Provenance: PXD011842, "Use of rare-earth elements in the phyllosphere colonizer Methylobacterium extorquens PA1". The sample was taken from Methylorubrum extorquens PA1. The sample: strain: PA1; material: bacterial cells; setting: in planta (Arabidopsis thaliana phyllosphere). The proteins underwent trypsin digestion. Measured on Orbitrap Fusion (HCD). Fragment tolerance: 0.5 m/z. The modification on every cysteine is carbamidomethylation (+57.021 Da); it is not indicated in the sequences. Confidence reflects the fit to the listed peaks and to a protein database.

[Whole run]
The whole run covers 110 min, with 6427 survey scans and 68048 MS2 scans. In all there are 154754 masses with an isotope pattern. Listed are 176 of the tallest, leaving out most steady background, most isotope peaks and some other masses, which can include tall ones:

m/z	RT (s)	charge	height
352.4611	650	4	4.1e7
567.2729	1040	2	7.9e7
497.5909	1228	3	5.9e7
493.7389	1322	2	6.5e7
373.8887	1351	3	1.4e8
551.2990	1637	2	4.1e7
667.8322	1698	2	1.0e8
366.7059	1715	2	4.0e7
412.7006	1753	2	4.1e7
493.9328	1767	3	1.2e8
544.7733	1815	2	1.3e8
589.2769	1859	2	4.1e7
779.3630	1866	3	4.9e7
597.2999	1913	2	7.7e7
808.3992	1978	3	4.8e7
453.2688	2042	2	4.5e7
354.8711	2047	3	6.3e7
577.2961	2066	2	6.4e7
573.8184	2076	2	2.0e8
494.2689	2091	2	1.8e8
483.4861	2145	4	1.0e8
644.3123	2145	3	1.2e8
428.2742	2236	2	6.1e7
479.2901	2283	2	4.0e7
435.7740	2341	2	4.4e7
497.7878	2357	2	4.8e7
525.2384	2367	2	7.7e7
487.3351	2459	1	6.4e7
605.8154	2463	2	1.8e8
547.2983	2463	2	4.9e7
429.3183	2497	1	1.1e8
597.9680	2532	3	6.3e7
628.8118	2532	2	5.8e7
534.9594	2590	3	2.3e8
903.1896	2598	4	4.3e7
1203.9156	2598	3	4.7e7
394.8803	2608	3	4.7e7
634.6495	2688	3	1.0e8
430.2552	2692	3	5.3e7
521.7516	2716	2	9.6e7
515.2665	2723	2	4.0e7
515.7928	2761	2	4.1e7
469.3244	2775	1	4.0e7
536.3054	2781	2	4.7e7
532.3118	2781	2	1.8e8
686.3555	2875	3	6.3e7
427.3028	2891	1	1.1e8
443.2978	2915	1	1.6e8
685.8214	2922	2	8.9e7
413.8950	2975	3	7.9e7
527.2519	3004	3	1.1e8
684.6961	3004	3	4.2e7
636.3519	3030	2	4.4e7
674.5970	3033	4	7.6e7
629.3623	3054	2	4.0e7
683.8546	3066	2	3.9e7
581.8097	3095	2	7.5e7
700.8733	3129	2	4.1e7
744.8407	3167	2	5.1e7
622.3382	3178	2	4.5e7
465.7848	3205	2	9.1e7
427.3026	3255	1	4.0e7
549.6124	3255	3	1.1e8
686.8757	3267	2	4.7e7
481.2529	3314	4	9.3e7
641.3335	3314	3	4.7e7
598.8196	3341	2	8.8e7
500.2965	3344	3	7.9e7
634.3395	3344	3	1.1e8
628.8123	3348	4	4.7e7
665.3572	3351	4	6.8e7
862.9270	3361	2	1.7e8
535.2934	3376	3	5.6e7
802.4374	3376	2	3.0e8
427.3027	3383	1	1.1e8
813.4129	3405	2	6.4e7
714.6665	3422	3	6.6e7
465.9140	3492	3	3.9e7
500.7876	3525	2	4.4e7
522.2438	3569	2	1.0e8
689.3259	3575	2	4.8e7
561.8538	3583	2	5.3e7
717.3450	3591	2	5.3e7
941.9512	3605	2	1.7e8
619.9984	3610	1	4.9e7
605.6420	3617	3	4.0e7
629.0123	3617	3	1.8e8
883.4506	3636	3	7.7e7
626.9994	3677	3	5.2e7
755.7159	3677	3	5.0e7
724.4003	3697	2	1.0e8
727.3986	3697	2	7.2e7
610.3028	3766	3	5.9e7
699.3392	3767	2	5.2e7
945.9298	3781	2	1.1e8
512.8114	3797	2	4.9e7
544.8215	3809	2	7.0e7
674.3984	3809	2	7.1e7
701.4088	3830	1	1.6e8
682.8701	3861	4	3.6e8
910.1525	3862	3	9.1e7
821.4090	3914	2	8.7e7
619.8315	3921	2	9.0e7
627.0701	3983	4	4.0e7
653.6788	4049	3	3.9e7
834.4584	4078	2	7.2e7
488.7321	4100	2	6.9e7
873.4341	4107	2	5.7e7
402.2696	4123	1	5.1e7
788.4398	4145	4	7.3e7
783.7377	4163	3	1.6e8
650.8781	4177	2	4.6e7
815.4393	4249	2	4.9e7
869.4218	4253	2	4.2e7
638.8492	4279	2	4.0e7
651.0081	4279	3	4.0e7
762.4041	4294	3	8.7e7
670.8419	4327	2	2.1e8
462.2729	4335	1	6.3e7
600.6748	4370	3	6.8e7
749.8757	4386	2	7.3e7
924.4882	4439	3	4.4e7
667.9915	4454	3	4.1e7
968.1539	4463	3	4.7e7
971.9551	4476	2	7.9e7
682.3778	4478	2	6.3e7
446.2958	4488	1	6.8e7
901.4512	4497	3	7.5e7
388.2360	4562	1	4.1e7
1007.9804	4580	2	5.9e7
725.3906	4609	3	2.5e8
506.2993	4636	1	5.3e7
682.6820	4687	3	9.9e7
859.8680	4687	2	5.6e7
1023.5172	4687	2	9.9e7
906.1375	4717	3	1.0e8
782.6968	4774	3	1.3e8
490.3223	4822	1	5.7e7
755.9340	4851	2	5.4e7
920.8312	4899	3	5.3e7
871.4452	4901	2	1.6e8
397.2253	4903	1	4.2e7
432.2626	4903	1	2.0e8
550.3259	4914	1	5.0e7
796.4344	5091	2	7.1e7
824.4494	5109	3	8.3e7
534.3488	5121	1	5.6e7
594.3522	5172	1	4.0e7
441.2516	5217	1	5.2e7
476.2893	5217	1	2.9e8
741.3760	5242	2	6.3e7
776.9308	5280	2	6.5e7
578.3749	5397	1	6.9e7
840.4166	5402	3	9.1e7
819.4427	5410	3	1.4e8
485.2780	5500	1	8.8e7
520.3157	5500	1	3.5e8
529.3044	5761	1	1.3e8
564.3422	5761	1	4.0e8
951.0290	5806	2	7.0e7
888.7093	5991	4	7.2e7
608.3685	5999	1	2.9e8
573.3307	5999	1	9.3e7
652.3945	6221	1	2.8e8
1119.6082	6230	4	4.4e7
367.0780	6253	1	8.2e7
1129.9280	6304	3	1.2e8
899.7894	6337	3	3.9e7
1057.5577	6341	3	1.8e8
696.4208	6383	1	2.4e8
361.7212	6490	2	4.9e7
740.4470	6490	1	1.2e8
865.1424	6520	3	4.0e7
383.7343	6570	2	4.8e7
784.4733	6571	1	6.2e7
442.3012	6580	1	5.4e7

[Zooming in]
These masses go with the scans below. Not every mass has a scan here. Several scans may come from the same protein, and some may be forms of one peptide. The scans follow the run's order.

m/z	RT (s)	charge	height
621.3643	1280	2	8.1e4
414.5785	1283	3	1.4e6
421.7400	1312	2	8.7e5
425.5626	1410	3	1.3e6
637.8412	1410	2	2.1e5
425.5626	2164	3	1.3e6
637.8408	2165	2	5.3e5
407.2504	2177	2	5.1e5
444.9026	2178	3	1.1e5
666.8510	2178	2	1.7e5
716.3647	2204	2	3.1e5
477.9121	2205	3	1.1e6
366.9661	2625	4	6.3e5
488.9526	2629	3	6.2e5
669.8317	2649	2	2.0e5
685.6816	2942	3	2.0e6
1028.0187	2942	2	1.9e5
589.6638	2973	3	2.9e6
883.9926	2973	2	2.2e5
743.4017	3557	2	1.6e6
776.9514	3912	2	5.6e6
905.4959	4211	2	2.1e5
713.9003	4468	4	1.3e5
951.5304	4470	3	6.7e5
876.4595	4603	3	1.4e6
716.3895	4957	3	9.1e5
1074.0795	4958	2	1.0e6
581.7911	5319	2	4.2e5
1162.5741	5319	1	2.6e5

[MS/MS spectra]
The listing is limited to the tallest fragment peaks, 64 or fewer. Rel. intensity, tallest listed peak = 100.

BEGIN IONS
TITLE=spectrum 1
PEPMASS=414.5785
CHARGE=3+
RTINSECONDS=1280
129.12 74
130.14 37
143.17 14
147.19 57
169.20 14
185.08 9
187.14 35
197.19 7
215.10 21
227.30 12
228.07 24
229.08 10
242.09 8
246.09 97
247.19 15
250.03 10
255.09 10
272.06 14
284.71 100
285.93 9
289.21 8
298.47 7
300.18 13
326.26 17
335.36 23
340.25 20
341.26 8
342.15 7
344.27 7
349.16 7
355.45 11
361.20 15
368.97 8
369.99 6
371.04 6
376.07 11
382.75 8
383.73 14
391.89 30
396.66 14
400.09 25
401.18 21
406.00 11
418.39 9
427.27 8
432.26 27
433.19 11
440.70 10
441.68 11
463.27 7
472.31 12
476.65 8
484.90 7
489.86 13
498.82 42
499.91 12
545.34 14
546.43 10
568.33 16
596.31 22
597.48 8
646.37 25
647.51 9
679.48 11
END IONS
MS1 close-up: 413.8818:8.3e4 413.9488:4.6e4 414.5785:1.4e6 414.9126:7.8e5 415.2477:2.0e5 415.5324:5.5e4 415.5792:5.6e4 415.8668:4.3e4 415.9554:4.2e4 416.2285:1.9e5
Possible sequences:
#1 DRKPVTLADVK | 99%
Matched peaks: {"y1": 147.19, "y2": 246.09, "y3": 361.20, "y4": 432.26, "y5": 545.34, "y6": 646.37, "b2": 272.06, "b5": 596.31, "b6 2+": 349.16, "b7 2+": 406.00, "b9 2+": 498.82, "y1-H2O": 129.12, "y3-NH3": 344.27, "b2-NH3": 255.09, "y4 M+1": 433.19, "b5 M+1": 597.48, "y6 M+1": 647.51}

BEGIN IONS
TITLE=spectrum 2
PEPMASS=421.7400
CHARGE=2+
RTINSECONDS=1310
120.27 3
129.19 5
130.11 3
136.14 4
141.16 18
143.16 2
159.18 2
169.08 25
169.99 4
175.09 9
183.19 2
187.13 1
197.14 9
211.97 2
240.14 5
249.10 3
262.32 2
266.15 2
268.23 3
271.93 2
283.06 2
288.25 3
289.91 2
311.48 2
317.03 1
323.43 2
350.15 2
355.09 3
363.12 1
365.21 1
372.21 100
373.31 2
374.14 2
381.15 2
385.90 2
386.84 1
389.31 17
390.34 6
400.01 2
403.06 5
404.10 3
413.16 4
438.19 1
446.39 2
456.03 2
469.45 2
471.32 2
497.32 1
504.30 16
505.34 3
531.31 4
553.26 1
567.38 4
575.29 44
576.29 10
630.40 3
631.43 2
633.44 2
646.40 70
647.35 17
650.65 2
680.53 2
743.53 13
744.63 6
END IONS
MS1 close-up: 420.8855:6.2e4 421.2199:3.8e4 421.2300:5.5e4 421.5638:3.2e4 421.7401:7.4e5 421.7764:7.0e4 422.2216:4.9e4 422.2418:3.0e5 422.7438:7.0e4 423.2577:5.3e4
Possible sequences:
#1 VPAADTIR | 99%
Matched peaks: {"y1": 175.09, "y2": 288.25, "y3": 389.31, "y4": 504.30, "y5": 575.29, "y6": 646.40, "y7": 743.53, "b2": 197.14, "b3": 268.23, "a2": 169.08, "a3": 240.14, "y7 2+ or y3-NH3": 372.21, "y3 M+1": 390.34, "y4 M+1": 505.34, "y5 M+1": 576.29, "y6 M+1": 647.35, "y7 M+1": 744.63}

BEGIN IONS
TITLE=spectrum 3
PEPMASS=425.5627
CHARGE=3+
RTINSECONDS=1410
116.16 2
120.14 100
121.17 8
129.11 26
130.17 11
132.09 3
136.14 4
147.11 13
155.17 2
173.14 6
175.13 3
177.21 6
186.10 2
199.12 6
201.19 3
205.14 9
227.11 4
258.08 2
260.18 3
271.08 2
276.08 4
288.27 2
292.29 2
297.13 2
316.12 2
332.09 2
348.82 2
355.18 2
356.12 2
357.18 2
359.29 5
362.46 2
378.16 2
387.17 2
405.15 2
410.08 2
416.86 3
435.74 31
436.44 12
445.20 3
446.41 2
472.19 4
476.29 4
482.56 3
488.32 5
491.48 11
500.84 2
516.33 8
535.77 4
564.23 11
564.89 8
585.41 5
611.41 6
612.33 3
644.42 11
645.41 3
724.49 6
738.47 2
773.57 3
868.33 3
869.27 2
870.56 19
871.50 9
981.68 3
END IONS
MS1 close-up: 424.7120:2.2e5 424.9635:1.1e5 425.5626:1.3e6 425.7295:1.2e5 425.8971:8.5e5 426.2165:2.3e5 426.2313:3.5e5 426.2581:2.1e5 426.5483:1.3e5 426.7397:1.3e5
Possible sequences:
#1 GFAEERPEVLK | 99%
Matched peaks: {"y1": 147.11, "y2": 260.18, "y3": 359.29, "y4": 488.32, "y5": 585.41, "y7": 870.56, "y7 2+": 435.74, "y9 2+": 535.77, "b2": 205.14, "b3": 276.08, "b4": 405.15, "b10 2+": 564.89, "y1-H2O": 129.11, "y6-NH3": 724.49, "y8-H2O 2+": 491.48, "b5-H2O": 516.33, "a2": 177.21, "immonium F": 120.14, "y7 M+1": 871.50}

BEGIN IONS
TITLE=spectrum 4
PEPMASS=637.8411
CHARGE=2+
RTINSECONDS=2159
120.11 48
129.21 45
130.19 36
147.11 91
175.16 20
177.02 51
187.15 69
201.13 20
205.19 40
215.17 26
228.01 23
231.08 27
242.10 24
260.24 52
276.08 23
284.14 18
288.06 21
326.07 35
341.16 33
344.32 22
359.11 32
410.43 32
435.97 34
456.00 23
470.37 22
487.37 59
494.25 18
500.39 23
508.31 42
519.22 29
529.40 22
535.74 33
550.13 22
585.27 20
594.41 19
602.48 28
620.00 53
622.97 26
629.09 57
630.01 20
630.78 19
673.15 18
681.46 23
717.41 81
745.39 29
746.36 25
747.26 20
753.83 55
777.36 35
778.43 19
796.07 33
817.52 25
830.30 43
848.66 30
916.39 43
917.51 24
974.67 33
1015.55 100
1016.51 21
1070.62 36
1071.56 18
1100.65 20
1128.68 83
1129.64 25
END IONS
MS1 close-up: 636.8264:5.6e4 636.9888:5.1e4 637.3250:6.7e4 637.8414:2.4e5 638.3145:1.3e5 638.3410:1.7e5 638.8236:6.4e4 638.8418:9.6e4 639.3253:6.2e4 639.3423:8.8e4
Same neutral mass as scan 3, at another charge, but 12 min later. Recurring here: that scan's b2, b3, y1, y2, y5, y7 2+ and y9 2+.
Possible sequences:
#1 GFAEERPEVLK | 99%
Matched peaks: {"y1": 147.11, "y2": 260.24, "y5": 585.27, "y7 2+": 435.97, "y8 2+": 500.39, "y9": 1070.62, "y9 2+": 535.74, "b2": 205.19, "b3": 276.08, "b8": 916.39, "b9": 1015.55, "b9 2+": 508.31, "b10": 1128.68, "y1-H2O": 129.21, "y4-H2O": 470.37, "b2-H2O": 187.15, "a2": 177.02, "a10": 1100.65, "prec-H2O 2+": 629.09, "immonium F": 120.11, "b8 M+1": 917.51, "b9 M+1": 1016.51, "y9 M+1": 1071.56, "b10 M+1": 1129.64}

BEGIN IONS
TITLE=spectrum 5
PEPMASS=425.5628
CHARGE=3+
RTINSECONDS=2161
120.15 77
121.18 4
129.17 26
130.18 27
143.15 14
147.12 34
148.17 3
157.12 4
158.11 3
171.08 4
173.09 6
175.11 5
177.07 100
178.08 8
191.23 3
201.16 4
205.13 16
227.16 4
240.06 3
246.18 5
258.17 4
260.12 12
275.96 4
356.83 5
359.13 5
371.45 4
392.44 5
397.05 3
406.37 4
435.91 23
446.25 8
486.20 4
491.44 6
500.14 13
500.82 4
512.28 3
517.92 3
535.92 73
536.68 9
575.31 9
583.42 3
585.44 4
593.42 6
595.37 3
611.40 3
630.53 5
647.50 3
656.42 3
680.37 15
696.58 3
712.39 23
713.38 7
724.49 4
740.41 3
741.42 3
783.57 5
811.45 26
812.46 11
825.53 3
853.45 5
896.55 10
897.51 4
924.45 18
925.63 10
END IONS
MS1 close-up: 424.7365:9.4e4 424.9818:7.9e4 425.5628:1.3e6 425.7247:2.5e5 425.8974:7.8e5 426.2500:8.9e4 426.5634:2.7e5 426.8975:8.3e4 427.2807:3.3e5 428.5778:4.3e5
The same precursor as scan 3, but 13 min later. The peaks in common include scan 3's b2, y1, y2, y3, y5, y7 2+ and y9 2+.
Possible sequences:
#1 GFAEERPEVLK | 99%
Matched peaks: {"y1": 147.12, "y2": 260.12, "y3": 359.13, "y5": 585.44, "y6": 741.42, "y6 2+": 371.45, "y7 2+": 435.91, "y8 2+": 500.14, "y9 2+": 535.92, "b2": 205.13, "y1-H2O": 129.17, "y1-NH3": 130.18, "b3-H2O": 258.17, "a2": 177.07, "immonium F": 120.15}

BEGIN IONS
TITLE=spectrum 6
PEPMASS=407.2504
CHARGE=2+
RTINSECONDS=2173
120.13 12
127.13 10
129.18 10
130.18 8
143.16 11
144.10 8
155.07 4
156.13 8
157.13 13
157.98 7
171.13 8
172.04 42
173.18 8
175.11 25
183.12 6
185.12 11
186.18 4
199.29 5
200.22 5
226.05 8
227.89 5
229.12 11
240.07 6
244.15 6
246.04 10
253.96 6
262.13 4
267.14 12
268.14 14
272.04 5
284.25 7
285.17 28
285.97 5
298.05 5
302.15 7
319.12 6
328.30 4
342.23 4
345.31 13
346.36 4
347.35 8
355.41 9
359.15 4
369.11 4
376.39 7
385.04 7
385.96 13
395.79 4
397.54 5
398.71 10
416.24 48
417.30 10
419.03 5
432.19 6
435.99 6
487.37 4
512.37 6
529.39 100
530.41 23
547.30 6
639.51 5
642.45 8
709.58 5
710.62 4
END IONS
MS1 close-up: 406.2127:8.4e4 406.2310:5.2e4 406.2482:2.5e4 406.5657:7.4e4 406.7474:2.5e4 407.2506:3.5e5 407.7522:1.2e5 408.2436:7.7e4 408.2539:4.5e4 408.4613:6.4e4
Possible sequences:
#1 NGILAVAR | 99%
Matched peaks: {"y1": 175.11, "y2": 246.04, "y3": 345.31, "y4": 416.24, "y5": 529.39, "y6": 642.45, "b2": 172.04, "b3": 285.17, "b7": 639.51, "y1-H2O": 157.13, "y2-NH3": 229.12, "y3-NH3": 328.30, "y5-NH3": 512.37, "b2-NH3": 155.07, "b3-H2O": 267.14, "b3-NH3": 268.14, "y4 M+1": 417.30, "y5 M+1": 530.41}

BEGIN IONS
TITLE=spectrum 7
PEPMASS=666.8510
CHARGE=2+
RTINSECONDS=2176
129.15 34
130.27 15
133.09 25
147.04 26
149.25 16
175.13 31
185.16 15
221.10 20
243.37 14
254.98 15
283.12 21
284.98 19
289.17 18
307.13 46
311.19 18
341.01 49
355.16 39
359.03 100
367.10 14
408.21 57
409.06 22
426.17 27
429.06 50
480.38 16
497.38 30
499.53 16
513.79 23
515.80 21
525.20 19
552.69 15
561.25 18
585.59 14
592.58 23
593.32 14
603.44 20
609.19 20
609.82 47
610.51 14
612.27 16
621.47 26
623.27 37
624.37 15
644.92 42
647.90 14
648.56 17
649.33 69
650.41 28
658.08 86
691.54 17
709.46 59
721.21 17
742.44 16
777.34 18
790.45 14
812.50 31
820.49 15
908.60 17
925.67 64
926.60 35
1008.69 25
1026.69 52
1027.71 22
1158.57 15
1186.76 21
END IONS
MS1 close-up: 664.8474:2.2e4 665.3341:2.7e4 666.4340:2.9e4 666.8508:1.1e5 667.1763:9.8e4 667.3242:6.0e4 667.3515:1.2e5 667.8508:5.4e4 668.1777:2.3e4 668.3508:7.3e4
Possible sequences:
#1 DRLQVEAITCK | 99%
Matched peaks: {"y1": 147.04, "y2": 307.13, "y3": 408.21, "y5": 592.58, "y6": 721.21, "y7": 820.49, "y10 2+": 609.82, "b5": 612.27, "b7": 812.50, "b8": 925.67, "b9": 1026.69, "b10": 1186.76, "y1-H2O": 129.15, "y2-H2O": 289.17, "b2-NH3": 254.98, "b3-H2O": 367.10, "b8-NH3": 908.60, "b9-H2O": 1008.69, "prec-H2O 2+": 658.08, "y3 M+1": 409.06, "b8 M+1": 926.60, "b9 M+1": 1027.71}

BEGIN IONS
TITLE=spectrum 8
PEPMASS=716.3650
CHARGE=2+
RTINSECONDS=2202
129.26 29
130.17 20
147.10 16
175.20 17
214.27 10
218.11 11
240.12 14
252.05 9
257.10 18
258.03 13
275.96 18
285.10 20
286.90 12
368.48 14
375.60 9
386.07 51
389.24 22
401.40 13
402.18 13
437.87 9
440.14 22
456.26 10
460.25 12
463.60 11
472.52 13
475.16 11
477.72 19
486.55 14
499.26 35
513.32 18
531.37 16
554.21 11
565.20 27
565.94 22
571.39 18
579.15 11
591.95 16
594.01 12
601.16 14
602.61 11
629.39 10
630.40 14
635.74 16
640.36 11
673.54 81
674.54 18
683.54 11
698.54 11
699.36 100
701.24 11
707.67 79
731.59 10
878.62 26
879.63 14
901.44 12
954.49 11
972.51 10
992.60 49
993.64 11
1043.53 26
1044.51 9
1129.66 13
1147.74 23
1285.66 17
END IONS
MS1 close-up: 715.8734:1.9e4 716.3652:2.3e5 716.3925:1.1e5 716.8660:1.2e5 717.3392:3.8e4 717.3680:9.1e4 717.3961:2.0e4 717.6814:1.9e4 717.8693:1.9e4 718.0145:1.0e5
Possible sequences:
#1 GSSAHNFTVAALEK | 99%
Matched peaks: {"y1": 147.10, "y3": 389.24, "y4": 460.25, "y5": 531.37, "y6": 630.40, "y7": 731.59, "y8": 878.62, "y9": 992.60, "y10": 1129.66, "b5": 440.14, "b6": 554.21, "b7": 701.24, "b9": 901.44, "b10": 972.51, "b11": 1043.53, "b13": 1285.66, "y5-H2O": 513.32, "b4-H2O": 285.10, "b10-H2O": 954.49, "prec-H2O 2+": 707.67, "y8 M+1": 879.63, "y9 M+1": 993.64, "b11 M+1": 1044.51}

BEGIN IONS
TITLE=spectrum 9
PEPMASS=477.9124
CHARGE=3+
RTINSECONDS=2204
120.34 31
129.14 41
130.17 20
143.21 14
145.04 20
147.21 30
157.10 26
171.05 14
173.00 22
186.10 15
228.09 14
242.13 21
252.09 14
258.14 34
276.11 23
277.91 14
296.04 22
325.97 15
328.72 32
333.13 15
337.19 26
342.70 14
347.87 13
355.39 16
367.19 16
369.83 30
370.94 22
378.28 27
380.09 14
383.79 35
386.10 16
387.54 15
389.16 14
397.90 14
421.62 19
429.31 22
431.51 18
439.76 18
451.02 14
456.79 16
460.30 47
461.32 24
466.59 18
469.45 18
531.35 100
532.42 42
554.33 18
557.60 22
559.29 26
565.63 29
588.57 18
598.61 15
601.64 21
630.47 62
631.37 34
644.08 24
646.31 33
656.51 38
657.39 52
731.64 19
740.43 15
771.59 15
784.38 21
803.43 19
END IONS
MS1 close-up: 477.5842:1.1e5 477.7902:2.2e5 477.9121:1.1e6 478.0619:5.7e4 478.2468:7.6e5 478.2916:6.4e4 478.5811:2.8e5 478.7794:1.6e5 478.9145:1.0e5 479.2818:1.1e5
Same neutral mass as scan 8, in a different charge state and at about the same time. Shared peaks include that scan's b6, y1, y3, y4, y5, y6 and y7.
Possible sequences:
#1 GSSAHNFTVAALEK | 99%
Matched peaks: {"y1": 147.21, "y2": 276.11, "y3": 389.16, "y4": 460.30, "y5": 531.35, "y6": 630.47, "y7": 731.64, "y8 2+": 439.76, "y10 2+": 565.63, "b2": 145.04, "b6": 554.33, "b6 2+": 277.91, "y1-H2O": 129.14, "immonium F": 120.34, "y5 M+1": 532.42, "y6 M+1": 631.37}

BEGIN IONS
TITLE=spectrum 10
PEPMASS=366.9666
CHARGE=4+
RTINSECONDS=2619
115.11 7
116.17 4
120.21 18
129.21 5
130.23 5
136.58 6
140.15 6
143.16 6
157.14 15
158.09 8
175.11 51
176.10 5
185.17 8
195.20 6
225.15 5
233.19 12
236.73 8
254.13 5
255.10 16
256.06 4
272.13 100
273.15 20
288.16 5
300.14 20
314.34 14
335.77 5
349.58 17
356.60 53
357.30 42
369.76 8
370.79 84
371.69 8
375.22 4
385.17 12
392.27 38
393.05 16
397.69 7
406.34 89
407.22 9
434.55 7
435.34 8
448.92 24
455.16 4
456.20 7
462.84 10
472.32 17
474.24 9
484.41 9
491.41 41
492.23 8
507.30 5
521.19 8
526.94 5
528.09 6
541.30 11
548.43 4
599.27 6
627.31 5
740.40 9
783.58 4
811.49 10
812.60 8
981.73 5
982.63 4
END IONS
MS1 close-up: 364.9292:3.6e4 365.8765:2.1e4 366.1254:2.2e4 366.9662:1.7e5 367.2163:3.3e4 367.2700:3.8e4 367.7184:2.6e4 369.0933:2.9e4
Possible sequences:
#1 IADRFHAIGVIPR | 99%
Matched peaks: {"y1": 175.11, "y2": 272.13, "y2 2+": 136.58, "y3": 385.17, "y4": 484.41, "y5": 541.30, "b2": 185.17, "b3": 300.14, "b4": 456.20, "b6": 740.40, "b6 2+": 370.79, "b7": 811.49, "b7 2+": 406.34, "b8 2+": 462.84, "b9 2+": 491.41, "y2-H2O": 254.13, "y2-NH3": 255.10, "a2 or y1-H2O": 157.14, "immonium F": 120.21}

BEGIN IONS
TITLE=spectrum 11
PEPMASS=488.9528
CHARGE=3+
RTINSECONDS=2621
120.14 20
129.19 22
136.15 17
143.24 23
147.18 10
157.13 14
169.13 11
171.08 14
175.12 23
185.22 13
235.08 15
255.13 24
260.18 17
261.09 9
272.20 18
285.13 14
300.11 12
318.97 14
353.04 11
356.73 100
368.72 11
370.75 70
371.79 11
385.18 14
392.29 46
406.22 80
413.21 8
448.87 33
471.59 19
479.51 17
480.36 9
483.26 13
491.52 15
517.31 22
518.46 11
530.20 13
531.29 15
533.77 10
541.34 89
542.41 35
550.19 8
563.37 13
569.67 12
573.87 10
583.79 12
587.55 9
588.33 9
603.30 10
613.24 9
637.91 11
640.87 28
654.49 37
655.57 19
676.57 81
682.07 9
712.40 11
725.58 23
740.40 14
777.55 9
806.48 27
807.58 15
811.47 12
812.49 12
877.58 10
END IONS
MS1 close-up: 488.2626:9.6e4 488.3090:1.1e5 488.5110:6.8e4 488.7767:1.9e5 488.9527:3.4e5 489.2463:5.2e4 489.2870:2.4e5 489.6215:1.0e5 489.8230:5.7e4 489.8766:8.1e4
Same neutral mass as scan 10, at another charge and at about the same time. The peaks in common include that scan's b6 2+, b7, b7 2+, b9 2+, y1, y2, y3 and y5.
Possible sequences:
#1 IADRFHAIGVIPR | 99%
Matched peaks: {"y1": 175.12, "y2": 272.20, "y3": 385.18, "y5": 541.34, "y6": 654.49, "y7": 725.58, "y11 2+": 640.87, "y12 2+": 676.57, "b2": 185.22, "b3": 300.11, "b5": 603.30, "b6": 740.40, "b6 2+": 370.75, "b7": 811.47, "b7 2+": 406.22, "b9 2+": 491.52, "y2-NH3": 255.13, "a2 or y1-H2O": 157.13, "immonium F": 120.14, "y5 M+1": 542.41, "y6 M+1": 655.57}

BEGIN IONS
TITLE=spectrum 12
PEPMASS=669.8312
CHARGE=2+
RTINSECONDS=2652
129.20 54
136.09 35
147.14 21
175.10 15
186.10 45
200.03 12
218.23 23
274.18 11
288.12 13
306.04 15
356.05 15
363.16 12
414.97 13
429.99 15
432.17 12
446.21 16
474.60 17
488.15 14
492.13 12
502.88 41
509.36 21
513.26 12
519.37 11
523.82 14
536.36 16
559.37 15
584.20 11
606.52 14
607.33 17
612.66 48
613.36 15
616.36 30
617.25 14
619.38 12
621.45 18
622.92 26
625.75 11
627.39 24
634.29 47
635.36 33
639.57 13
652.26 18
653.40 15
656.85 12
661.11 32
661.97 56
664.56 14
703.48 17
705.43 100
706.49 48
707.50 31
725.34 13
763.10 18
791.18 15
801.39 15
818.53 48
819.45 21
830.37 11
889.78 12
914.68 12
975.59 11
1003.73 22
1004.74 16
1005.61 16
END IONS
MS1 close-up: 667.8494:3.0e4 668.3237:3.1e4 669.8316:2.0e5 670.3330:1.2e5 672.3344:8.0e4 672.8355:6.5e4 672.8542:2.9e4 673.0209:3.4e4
Possible sequences:
#1 DGYGKLPVCMAK | 99%
Matched peaks: {"y1": 147.14, "y2": 218.23, "y4": 509.36, "y6": 705.43, "y7": 818.53, "y9": 1003.73, "y11 2+": 612.66, "b6": 634.29, "b8": 830.37, "y1-H2O": 129.20, "b6-H2O": 616.36, "prec-H2O 2+": 661.11, "immonium Y": 136.09, "b6-H2O M+1": 617.25, "y6 M+1": 706.49, "y7 M+1": 819.45, "y9 M+1": 1004.74}

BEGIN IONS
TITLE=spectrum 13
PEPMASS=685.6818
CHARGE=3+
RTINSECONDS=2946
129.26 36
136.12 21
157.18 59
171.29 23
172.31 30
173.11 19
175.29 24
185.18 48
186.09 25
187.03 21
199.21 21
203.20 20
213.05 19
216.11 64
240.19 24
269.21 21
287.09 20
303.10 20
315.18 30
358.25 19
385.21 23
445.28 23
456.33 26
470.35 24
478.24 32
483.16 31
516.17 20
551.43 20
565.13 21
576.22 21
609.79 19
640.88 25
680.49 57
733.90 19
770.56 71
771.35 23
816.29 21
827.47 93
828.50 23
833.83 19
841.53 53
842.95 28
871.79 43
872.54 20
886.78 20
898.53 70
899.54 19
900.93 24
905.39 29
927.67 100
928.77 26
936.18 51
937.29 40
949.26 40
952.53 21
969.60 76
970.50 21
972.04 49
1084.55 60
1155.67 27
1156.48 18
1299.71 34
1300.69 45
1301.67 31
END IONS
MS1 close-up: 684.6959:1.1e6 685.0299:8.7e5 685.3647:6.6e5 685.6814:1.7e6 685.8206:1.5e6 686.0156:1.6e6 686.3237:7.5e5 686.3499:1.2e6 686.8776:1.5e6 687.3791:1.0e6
Possible sequences:
#1 LAEGEQKPLTFAYETETK | 90%
Matched peaks: {"y4": 478.24, "y6": 770.56, "y7": 841.53, "y11": 1299.71, "y14 2+": 842.95, "y15 2+": 871.79, "y16 2+": 936.18, "b2": 185.18, "y1-H2O": 129.26, "a2": 157.18, "immonium Y": 136.12}

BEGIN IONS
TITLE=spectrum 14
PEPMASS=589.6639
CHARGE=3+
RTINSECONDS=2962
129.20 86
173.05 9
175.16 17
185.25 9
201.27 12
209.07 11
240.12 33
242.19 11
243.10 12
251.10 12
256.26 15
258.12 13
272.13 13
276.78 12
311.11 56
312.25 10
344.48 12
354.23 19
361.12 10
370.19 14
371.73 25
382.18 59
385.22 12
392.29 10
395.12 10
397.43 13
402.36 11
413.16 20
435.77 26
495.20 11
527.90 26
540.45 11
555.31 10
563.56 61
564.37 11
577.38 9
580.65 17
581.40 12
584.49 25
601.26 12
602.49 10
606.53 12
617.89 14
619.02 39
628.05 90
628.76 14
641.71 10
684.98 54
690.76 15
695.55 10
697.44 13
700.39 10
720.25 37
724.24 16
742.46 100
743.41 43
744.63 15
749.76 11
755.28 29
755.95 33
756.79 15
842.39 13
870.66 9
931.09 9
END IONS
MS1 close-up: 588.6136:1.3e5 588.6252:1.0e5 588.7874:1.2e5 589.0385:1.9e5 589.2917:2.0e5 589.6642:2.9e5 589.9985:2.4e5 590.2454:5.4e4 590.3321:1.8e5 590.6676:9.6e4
Possible sequences:
#1 EQAAIEAALKPQGVSVR | 99%
Matched peaks: {"y1": 175.16, "y3": 361.12, "y7": 742.46, "y8": 870.66, "y8 2+": 435.77, "y10 2+": 527.90, "y11 2+": 563.56, "y12 2+": 628.05, "y14 2+": 720.25, "b2": 258.12, "b2-H2O": 240.12, "b3-H2O": 311.11, "b4-H2O": 382.18, "b5-H2O": 495.20, "y7 M+1": 743.41}

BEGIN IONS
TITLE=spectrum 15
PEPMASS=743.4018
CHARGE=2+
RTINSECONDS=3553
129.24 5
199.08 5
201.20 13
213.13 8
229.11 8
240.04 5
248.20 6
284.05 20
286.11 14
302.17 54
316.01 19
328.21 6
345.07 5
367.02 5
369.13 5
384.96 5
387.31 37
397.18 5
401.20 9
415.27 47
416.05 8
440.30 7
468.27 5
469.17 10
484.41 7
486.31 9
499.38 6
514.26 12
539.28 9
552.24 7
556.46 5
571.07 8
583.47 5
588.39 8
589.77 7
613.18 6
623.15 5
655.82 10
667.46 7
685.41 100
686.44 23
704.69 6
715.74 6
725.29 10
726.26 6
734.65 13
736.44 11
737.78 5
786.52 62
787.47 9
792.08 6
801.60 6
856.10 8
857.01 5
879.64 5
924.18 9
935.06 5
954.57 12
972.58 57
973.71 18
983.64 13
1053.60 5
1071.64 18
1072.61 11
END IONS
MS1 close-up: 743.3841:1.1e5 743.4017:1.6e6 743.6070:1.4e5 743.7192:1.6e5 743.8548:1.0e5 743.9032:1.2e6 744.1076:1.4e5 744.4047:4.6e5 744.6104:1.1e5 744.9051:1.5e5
Possible sequences:
#1 VSDIVWTPPATATK | 99%
Matched peaks: {"y2": 248.20, "y6": 588.39, "y7": 685.41, "y8": 786.52, "y9": 972.58, "y10": 1071.64, "b3": 302.17, "b4": 415.27, "b5": 514.26, "b7": 801.60, "y1-H2O": 129.24, "y7-H2O": 667.46, "y9-H2O": 954.57, "y10-H2O": 1053.60, "b3-H2O": 284.05, "b4-H2O": 397.18, "a4": 387.31, "a5": 486.31, "prec-H2O 2+": 734.65, "y7 M+1": 686.44, "y8 M+1": 787.47, "y9 M+1": 973.71, "y10 M+1": 1072.61}

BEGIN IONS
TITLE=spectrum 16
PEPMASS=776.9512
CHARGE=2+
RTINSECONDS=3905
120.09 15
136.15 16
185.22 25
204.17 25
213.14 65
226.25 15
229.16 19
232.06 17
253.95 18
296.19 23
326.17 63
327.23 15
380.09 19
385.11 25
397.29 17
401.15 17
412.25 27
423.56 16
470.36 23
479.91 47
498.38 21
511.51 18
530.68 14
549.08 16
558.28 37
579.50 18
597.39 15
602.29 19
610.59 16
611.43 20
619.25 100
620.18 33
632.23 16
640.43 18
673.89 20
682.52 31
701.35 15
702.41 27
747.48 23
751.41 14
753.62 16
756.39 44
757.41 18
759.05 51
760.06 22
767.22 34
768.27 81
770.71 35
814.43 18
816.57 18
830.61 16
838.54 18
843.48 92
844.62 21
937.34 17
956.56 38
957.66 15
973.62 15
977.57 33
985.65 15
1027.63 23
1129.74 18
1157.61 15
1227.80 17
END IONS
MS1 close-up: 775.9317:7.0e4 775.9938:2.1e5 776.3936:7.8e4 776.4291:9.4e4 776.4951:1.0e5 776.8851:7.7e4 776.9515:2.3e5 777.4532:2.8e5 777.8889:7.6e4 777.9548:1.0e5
Possible sequences:
#1 LVLVTAISPTPAGEGK | 99%
Matched peaks: {"y2": 204.17, "y6": 558.28, "y8": 756.39, "y9": 843.48, "y10": 956.56, "y11": 1027.63, "y13": 1227.80, "b2": 213.14, "b3": 326.17, "b6": 597.39, "b6-H2O": 579.50, "b10-H2O": 977.57, "a2": 185.22, "a4": 397.29, "a5": 498.38, "a7": 682.52, "prec-H2O 2+": 768.27, "y8 M+1": 757.41, "y9 M+1": 844.62, "y10 M+1": 957.66}

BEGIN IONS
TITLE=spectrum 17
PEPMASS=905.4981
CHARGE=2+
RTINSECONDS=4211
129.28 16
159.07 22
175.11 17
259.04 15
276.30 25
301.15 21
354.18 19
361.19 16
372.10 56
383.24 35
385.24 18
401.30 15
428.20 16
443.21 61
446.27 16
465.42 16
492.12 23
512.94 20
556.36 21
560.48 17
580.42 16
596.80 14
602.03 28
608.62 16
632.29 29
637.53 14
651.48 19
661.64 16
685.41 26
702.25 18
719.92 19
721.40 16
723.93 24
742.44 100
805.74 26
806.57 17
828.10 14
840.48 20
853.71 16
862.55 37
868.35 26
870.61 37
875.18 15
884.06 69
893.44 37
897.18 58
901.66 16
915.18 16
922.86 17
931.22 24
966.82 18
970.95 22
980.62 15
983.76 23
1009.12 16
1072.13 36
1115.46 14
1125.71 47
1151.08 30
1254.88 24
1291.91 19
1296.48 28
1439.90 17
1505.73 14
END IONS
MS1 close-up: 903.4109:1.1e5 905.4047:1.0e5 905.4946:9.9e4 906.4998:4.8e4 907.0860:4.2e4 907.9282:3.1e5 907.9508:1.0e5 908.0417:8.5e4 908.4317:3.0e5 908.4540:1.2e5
Compared with scan 14, this peptide measures about 43.01 Da heavier. Recurring here: scan 14's y1, y3, y7, y8 and y14 2+. Moved by the same mass: scan 14's b2 to 301.15.
Possible sequences:
#1 (+43.01)-EQAAIEAALKPQGVSVR | 85%
Matched peaks: {"y1": 175.11, "y3": 361.19, "y7": 742.44, "y8": 870.61, "y9": 983.76, "y11": 1125.71, "y12": 1254.88, "y14 2+": 719.92, "b2": 301.15, "b3": 372.10, "b4": 443.21, "b5": 556.36, "b6": 685.41, "b3-H2O": 354.18}

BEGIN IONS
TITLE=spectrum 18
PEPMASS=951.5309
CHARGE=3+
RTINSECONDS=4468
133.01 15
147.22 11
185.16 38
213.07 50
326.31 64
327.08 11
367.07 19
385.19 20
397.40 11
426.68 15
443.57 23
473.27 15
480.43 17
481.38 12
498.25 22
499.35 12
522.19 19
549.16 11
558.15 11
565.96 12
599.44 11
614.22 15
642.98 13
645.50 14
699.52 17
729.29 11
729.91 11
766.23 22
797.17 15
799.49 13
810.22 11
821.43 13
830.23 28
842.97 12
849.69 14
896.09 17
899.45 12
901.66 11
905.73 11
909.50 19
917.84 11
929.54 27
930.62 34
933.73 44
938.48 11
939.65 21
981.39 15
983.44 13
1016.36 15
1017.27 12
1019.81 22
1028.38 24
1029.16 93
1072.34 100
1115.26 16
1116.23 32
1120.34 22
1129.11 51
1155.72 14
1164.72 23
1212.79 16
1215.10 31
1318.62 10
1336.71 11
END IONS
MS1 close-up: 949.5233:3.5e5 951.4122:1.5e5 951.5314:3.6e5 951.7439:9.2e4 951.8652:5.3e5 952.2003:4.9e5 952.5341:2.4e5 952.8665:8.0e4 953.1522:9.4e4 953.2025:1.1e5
Possible sequences:
#1 LVLVTAISPTPAGEGKTTTTVGLGDALNR | 90%
Matched peaks: {"y4": 473.27, "y6": 645.50, "y11": 1116.23, "y13": 1318.62, "y19 2+": 929.54, "y21 2+": 1028.38, "y22 2+": 1072.34, "y25 2+": 1215.10, "b2": 213.07, "b3": 326.31, "y3-NH3": 385.19, "a2": 185.16, "a5 or b10 2+": 498.25, "y25 3+ or b17-NH3 2+": 810.22}

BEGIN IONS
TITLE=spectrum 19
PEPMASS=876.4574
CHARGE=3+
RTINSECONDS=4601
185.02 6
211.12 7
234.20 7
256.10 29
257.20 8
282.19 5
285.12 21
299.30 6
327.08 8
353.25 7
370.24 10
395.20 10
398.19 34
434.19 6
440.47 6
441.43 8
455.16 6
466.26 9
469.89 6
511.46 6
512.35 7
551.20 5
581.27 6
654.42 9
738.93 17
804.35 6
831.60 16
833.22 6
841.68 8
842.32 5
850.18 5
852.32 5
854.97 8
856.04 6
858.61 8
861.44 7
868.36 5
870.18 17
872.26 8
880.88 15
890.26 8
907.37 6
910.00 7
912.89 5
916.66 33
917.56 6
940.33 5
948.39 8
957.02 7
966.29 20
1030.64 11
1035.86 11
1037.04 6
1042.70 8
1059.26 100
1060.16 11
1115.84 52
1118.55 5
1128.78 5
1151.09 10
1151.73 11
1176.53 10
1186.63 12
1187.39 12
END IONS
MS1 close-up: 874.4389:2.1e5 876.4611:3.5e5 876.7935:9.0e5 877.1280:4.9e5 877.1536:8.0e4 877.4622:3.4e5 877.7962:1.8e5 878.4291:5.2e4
Possible sequences:
#1 AAIAALGEVAVWCEGNRPSVAASLSK | 90%
Matched peaks: {"y2": 234.20, "y4": 434.19, "y12": 1186.63, "y15 2+": 831.60, "y16 2+": 880.88, "y17 2+": 916.66, "y19 2+": 1030.64, "y20 2+": 1059.26, "y21 2+": 1115.84, "y22 2+": 1151.09, "b3": 256.10, "b4": 327.08, "b5": 398.19, "b6": 511.46, "b11-H2O": 948.39, "a5": 370.24, "y18 2+ or b11": 966.29}

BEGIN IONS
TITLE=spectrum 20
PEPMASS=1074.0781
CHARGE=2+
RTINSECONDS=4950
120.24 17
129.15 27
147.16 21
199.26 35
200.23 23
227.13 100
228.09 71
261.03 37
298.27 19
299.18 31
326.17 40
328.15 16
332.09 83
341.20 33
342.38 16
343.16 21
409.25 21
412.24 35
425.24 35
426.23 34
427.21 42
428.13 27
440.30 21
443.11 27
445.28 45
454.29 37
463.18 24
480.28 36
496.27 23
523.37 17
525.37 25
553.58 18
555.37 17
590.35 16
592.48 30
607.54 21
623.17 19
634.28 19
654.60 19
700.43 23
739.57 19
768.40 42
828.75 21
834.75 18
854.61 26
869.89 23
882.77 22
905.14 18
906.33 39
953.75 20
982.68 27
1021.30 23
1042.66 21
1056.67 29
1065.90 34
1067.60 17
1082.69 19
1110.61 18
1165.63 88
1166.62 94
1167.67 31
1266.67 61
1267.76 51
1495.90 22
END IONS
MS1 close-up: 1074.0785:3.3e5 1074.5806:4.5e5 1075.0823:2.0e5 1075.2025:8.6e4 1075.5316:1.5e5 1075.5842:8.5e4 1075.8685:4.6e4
Possible sequences:
#1 ILVQAQDITPTNNFFLANK | 99%
Matched peaks: {"y1": 147.16, "y2": 261.03, "y3": 332.09, "y4": 445.28, "y5": 592.48, "y10": 1165.63, "y11": 1266.67, "y11 2+": 634.28, "b2": 227.13, "b3": 326.17, "b4": 454.29, "b5": 525.37, "b7": 768.40, "b9": 982.68, "y1-H2O": 129.15, "y4-H2O": 427.21, "a2": 199.26, "a3": 298.27, "y11 M+1": 1267.76}

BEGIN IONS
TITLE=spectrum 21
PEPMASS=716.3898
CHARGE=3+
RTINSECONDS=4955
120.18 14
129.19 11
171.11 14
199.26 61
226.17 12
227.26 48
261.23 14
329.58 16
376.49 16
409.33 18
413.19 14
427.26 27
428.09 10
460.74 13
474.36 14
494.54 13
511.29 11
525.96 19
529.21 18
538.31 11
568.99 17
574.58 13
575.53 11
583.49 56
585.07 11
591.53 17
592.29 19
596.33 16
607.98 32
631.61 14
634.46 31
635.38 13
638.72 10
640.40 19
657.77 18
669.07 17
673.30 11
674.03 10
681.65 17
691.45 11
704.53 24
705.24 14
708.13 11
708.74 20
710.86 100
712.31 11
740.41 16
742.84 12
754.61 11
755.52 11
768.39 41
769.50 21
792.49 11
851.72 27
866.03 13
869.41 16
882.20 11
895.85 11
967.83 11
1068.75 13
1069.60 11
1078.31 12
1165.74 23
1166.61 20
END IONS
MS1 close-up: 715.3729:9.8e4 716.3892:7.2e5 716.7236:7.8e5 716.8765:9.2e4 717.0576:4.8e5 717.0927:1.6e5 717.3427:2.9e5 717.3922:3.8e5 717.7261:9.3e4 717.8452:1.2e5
The same neutral mass as scan 20, at another charge and at about the same time. The peaks in common include that scan's b2, b7, y2, y5 and y10.
Possible sequences:
#1 ILVQAQDITPTNNFFLANK | 90%
Matched peaks: {"y2": 261.23, "y5": 592.29, "y9": 1068.75, "y10": 1165.74, "y10 2+": 583.49, "b2": 227.26, "b7": 768.39, "b13 2+": 705.24, "y1-H2O": 129.19, "a2": 199.26, "y4-H2O or y7 2+": 427.26, "immonium F": 120.18, "b7 M+1": 769.50, "y10 M+1": 1166.61}

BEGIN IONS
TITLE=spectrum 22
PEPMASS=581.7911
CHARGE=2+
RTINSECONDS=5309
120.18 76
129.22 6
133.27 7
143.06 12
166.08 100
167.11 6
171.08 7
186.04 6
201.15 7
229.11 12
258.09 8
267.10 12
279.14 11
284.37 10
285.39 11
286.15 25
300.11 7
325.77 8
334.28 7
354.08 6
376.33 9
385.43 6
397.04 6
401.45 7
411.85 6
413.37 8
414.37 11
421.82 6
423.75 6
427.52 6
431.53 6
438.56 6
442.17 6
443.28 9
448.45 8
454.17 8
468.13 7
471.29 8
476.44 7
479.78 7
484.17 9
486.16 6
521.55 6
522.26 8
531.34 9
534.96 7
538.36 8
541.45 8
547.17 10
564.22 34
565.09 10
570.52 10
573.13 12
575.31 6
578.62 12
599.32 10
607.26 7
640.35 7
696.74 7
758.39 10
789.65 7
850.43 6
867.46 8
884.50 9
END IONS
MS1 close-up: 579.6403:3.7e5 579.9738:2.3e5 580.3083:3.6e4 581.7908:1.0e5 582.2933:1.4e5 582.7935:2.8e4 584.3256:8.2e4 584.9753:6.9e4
Possible sequences:
#1 LDANGQIDGLF | 99%
Matched peaks: {"y1": 166.08, "y2": 279.14, "y5": 564.22, "b2": 229.11, "b3": 300.11, "b5": 471.29, "b6": 599.32, "b9": 884.50, "b5-NH3": 454.17, "b9-NH3": 867.46, "a2": 201.15, "immonium F": 120.18, "y5 M+1": 565.09}

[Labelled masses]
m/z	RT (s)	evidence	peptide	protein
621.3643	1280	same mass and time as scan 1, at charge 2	DRKPVTLADVK	fhs
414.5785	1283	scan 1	DRKPVTLADVK	fhs
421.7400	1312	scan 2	VPAADTIR	fhs
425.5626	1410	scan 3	GFAEERPEVLK	ssuA
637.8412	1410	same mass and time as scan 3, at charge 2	GFAEERPEVLK	ssuA
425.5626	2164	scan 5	GFAEERPEVLK	ssuA
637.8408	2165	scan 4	GFAEERPEVLK	ssuA
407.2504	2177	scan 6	NGILAVAR	ssuA
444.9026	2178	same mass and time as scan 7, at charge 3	DRLQVEAITCK	fhs
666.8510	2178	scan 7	DRLQVEAITCK	fhs
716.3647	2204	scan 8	GSSAHNFTVAALEK	ssuA
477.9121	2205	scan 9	GSSAHNFTVAALEK	ssuA
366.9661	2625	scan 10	IADRFHAIGVIPR	ssuA
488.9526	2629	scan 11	IADRFHAIGVIPR	ssuA
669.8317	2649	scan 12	DGYGKLPVCMAK	fhs
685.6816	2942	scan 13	LAEGEQKPLTFAYETETK	fhs
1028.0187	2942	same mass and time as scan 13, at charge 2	LAEGEQKPLTFAYETETK	fhs
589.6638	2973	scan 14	EQAAIEAALKPQGVSVR	ssuA
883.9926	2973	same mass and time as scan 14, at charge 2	EQAAIEAALKPQGVSVR	ssuA
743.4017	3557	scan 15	VSDIVWTPPATATK	ssuA
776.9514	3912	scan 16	LVLVTAISPTPAGEGK	fhs
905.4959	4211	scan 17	(+43.01)-EQAAIEAALKPQGVSVR	ssuA
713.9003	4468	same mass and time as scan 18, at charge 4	LVLVTAISPTPAGEGKTTTTVGLGDALNR	fhs
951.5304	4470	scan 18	LVLVTAISPTPAGEGKTTTTVGLGDALNR	fhs
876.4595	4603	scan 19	AAIAALGEVAVWCEGNRPSVAASLSK	ssuA
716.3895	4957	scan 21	ILVQAQDITPTNNFFLANK	ssuA
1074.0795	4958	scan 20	ILVQAQDITPTNNFFLANK	ssuA
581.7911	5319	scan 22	LDANGQIDGLF	fhs
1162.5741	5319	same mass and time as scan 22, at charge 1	LDANGQIDGLF	fhs

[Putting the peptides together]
- Scans 1, 2, 7, 12, 13, 16, 18 and 22: 8 peptides of Formate--tetrahydrofolate ligase (fhs, A9VZT0, Methylorubrum extorquens). These scans cover residues 56-84, 229-239, 398-408, 427-444, 478-489 and 539-557 of its 557 residues.
- Scans 3, 4, 5, 6, 8, 9, 10, 11, 14, 15, 17, 19, 20 and 21: 8 peptides of Putative aliphatic sulfonates-binding protein (ssuA, A0A2N9ANN0, Methylorubrum extorquens). These scans cover residues 41-65, 143-156, 204-259, 293-305 and 309-322 of its 327 residues.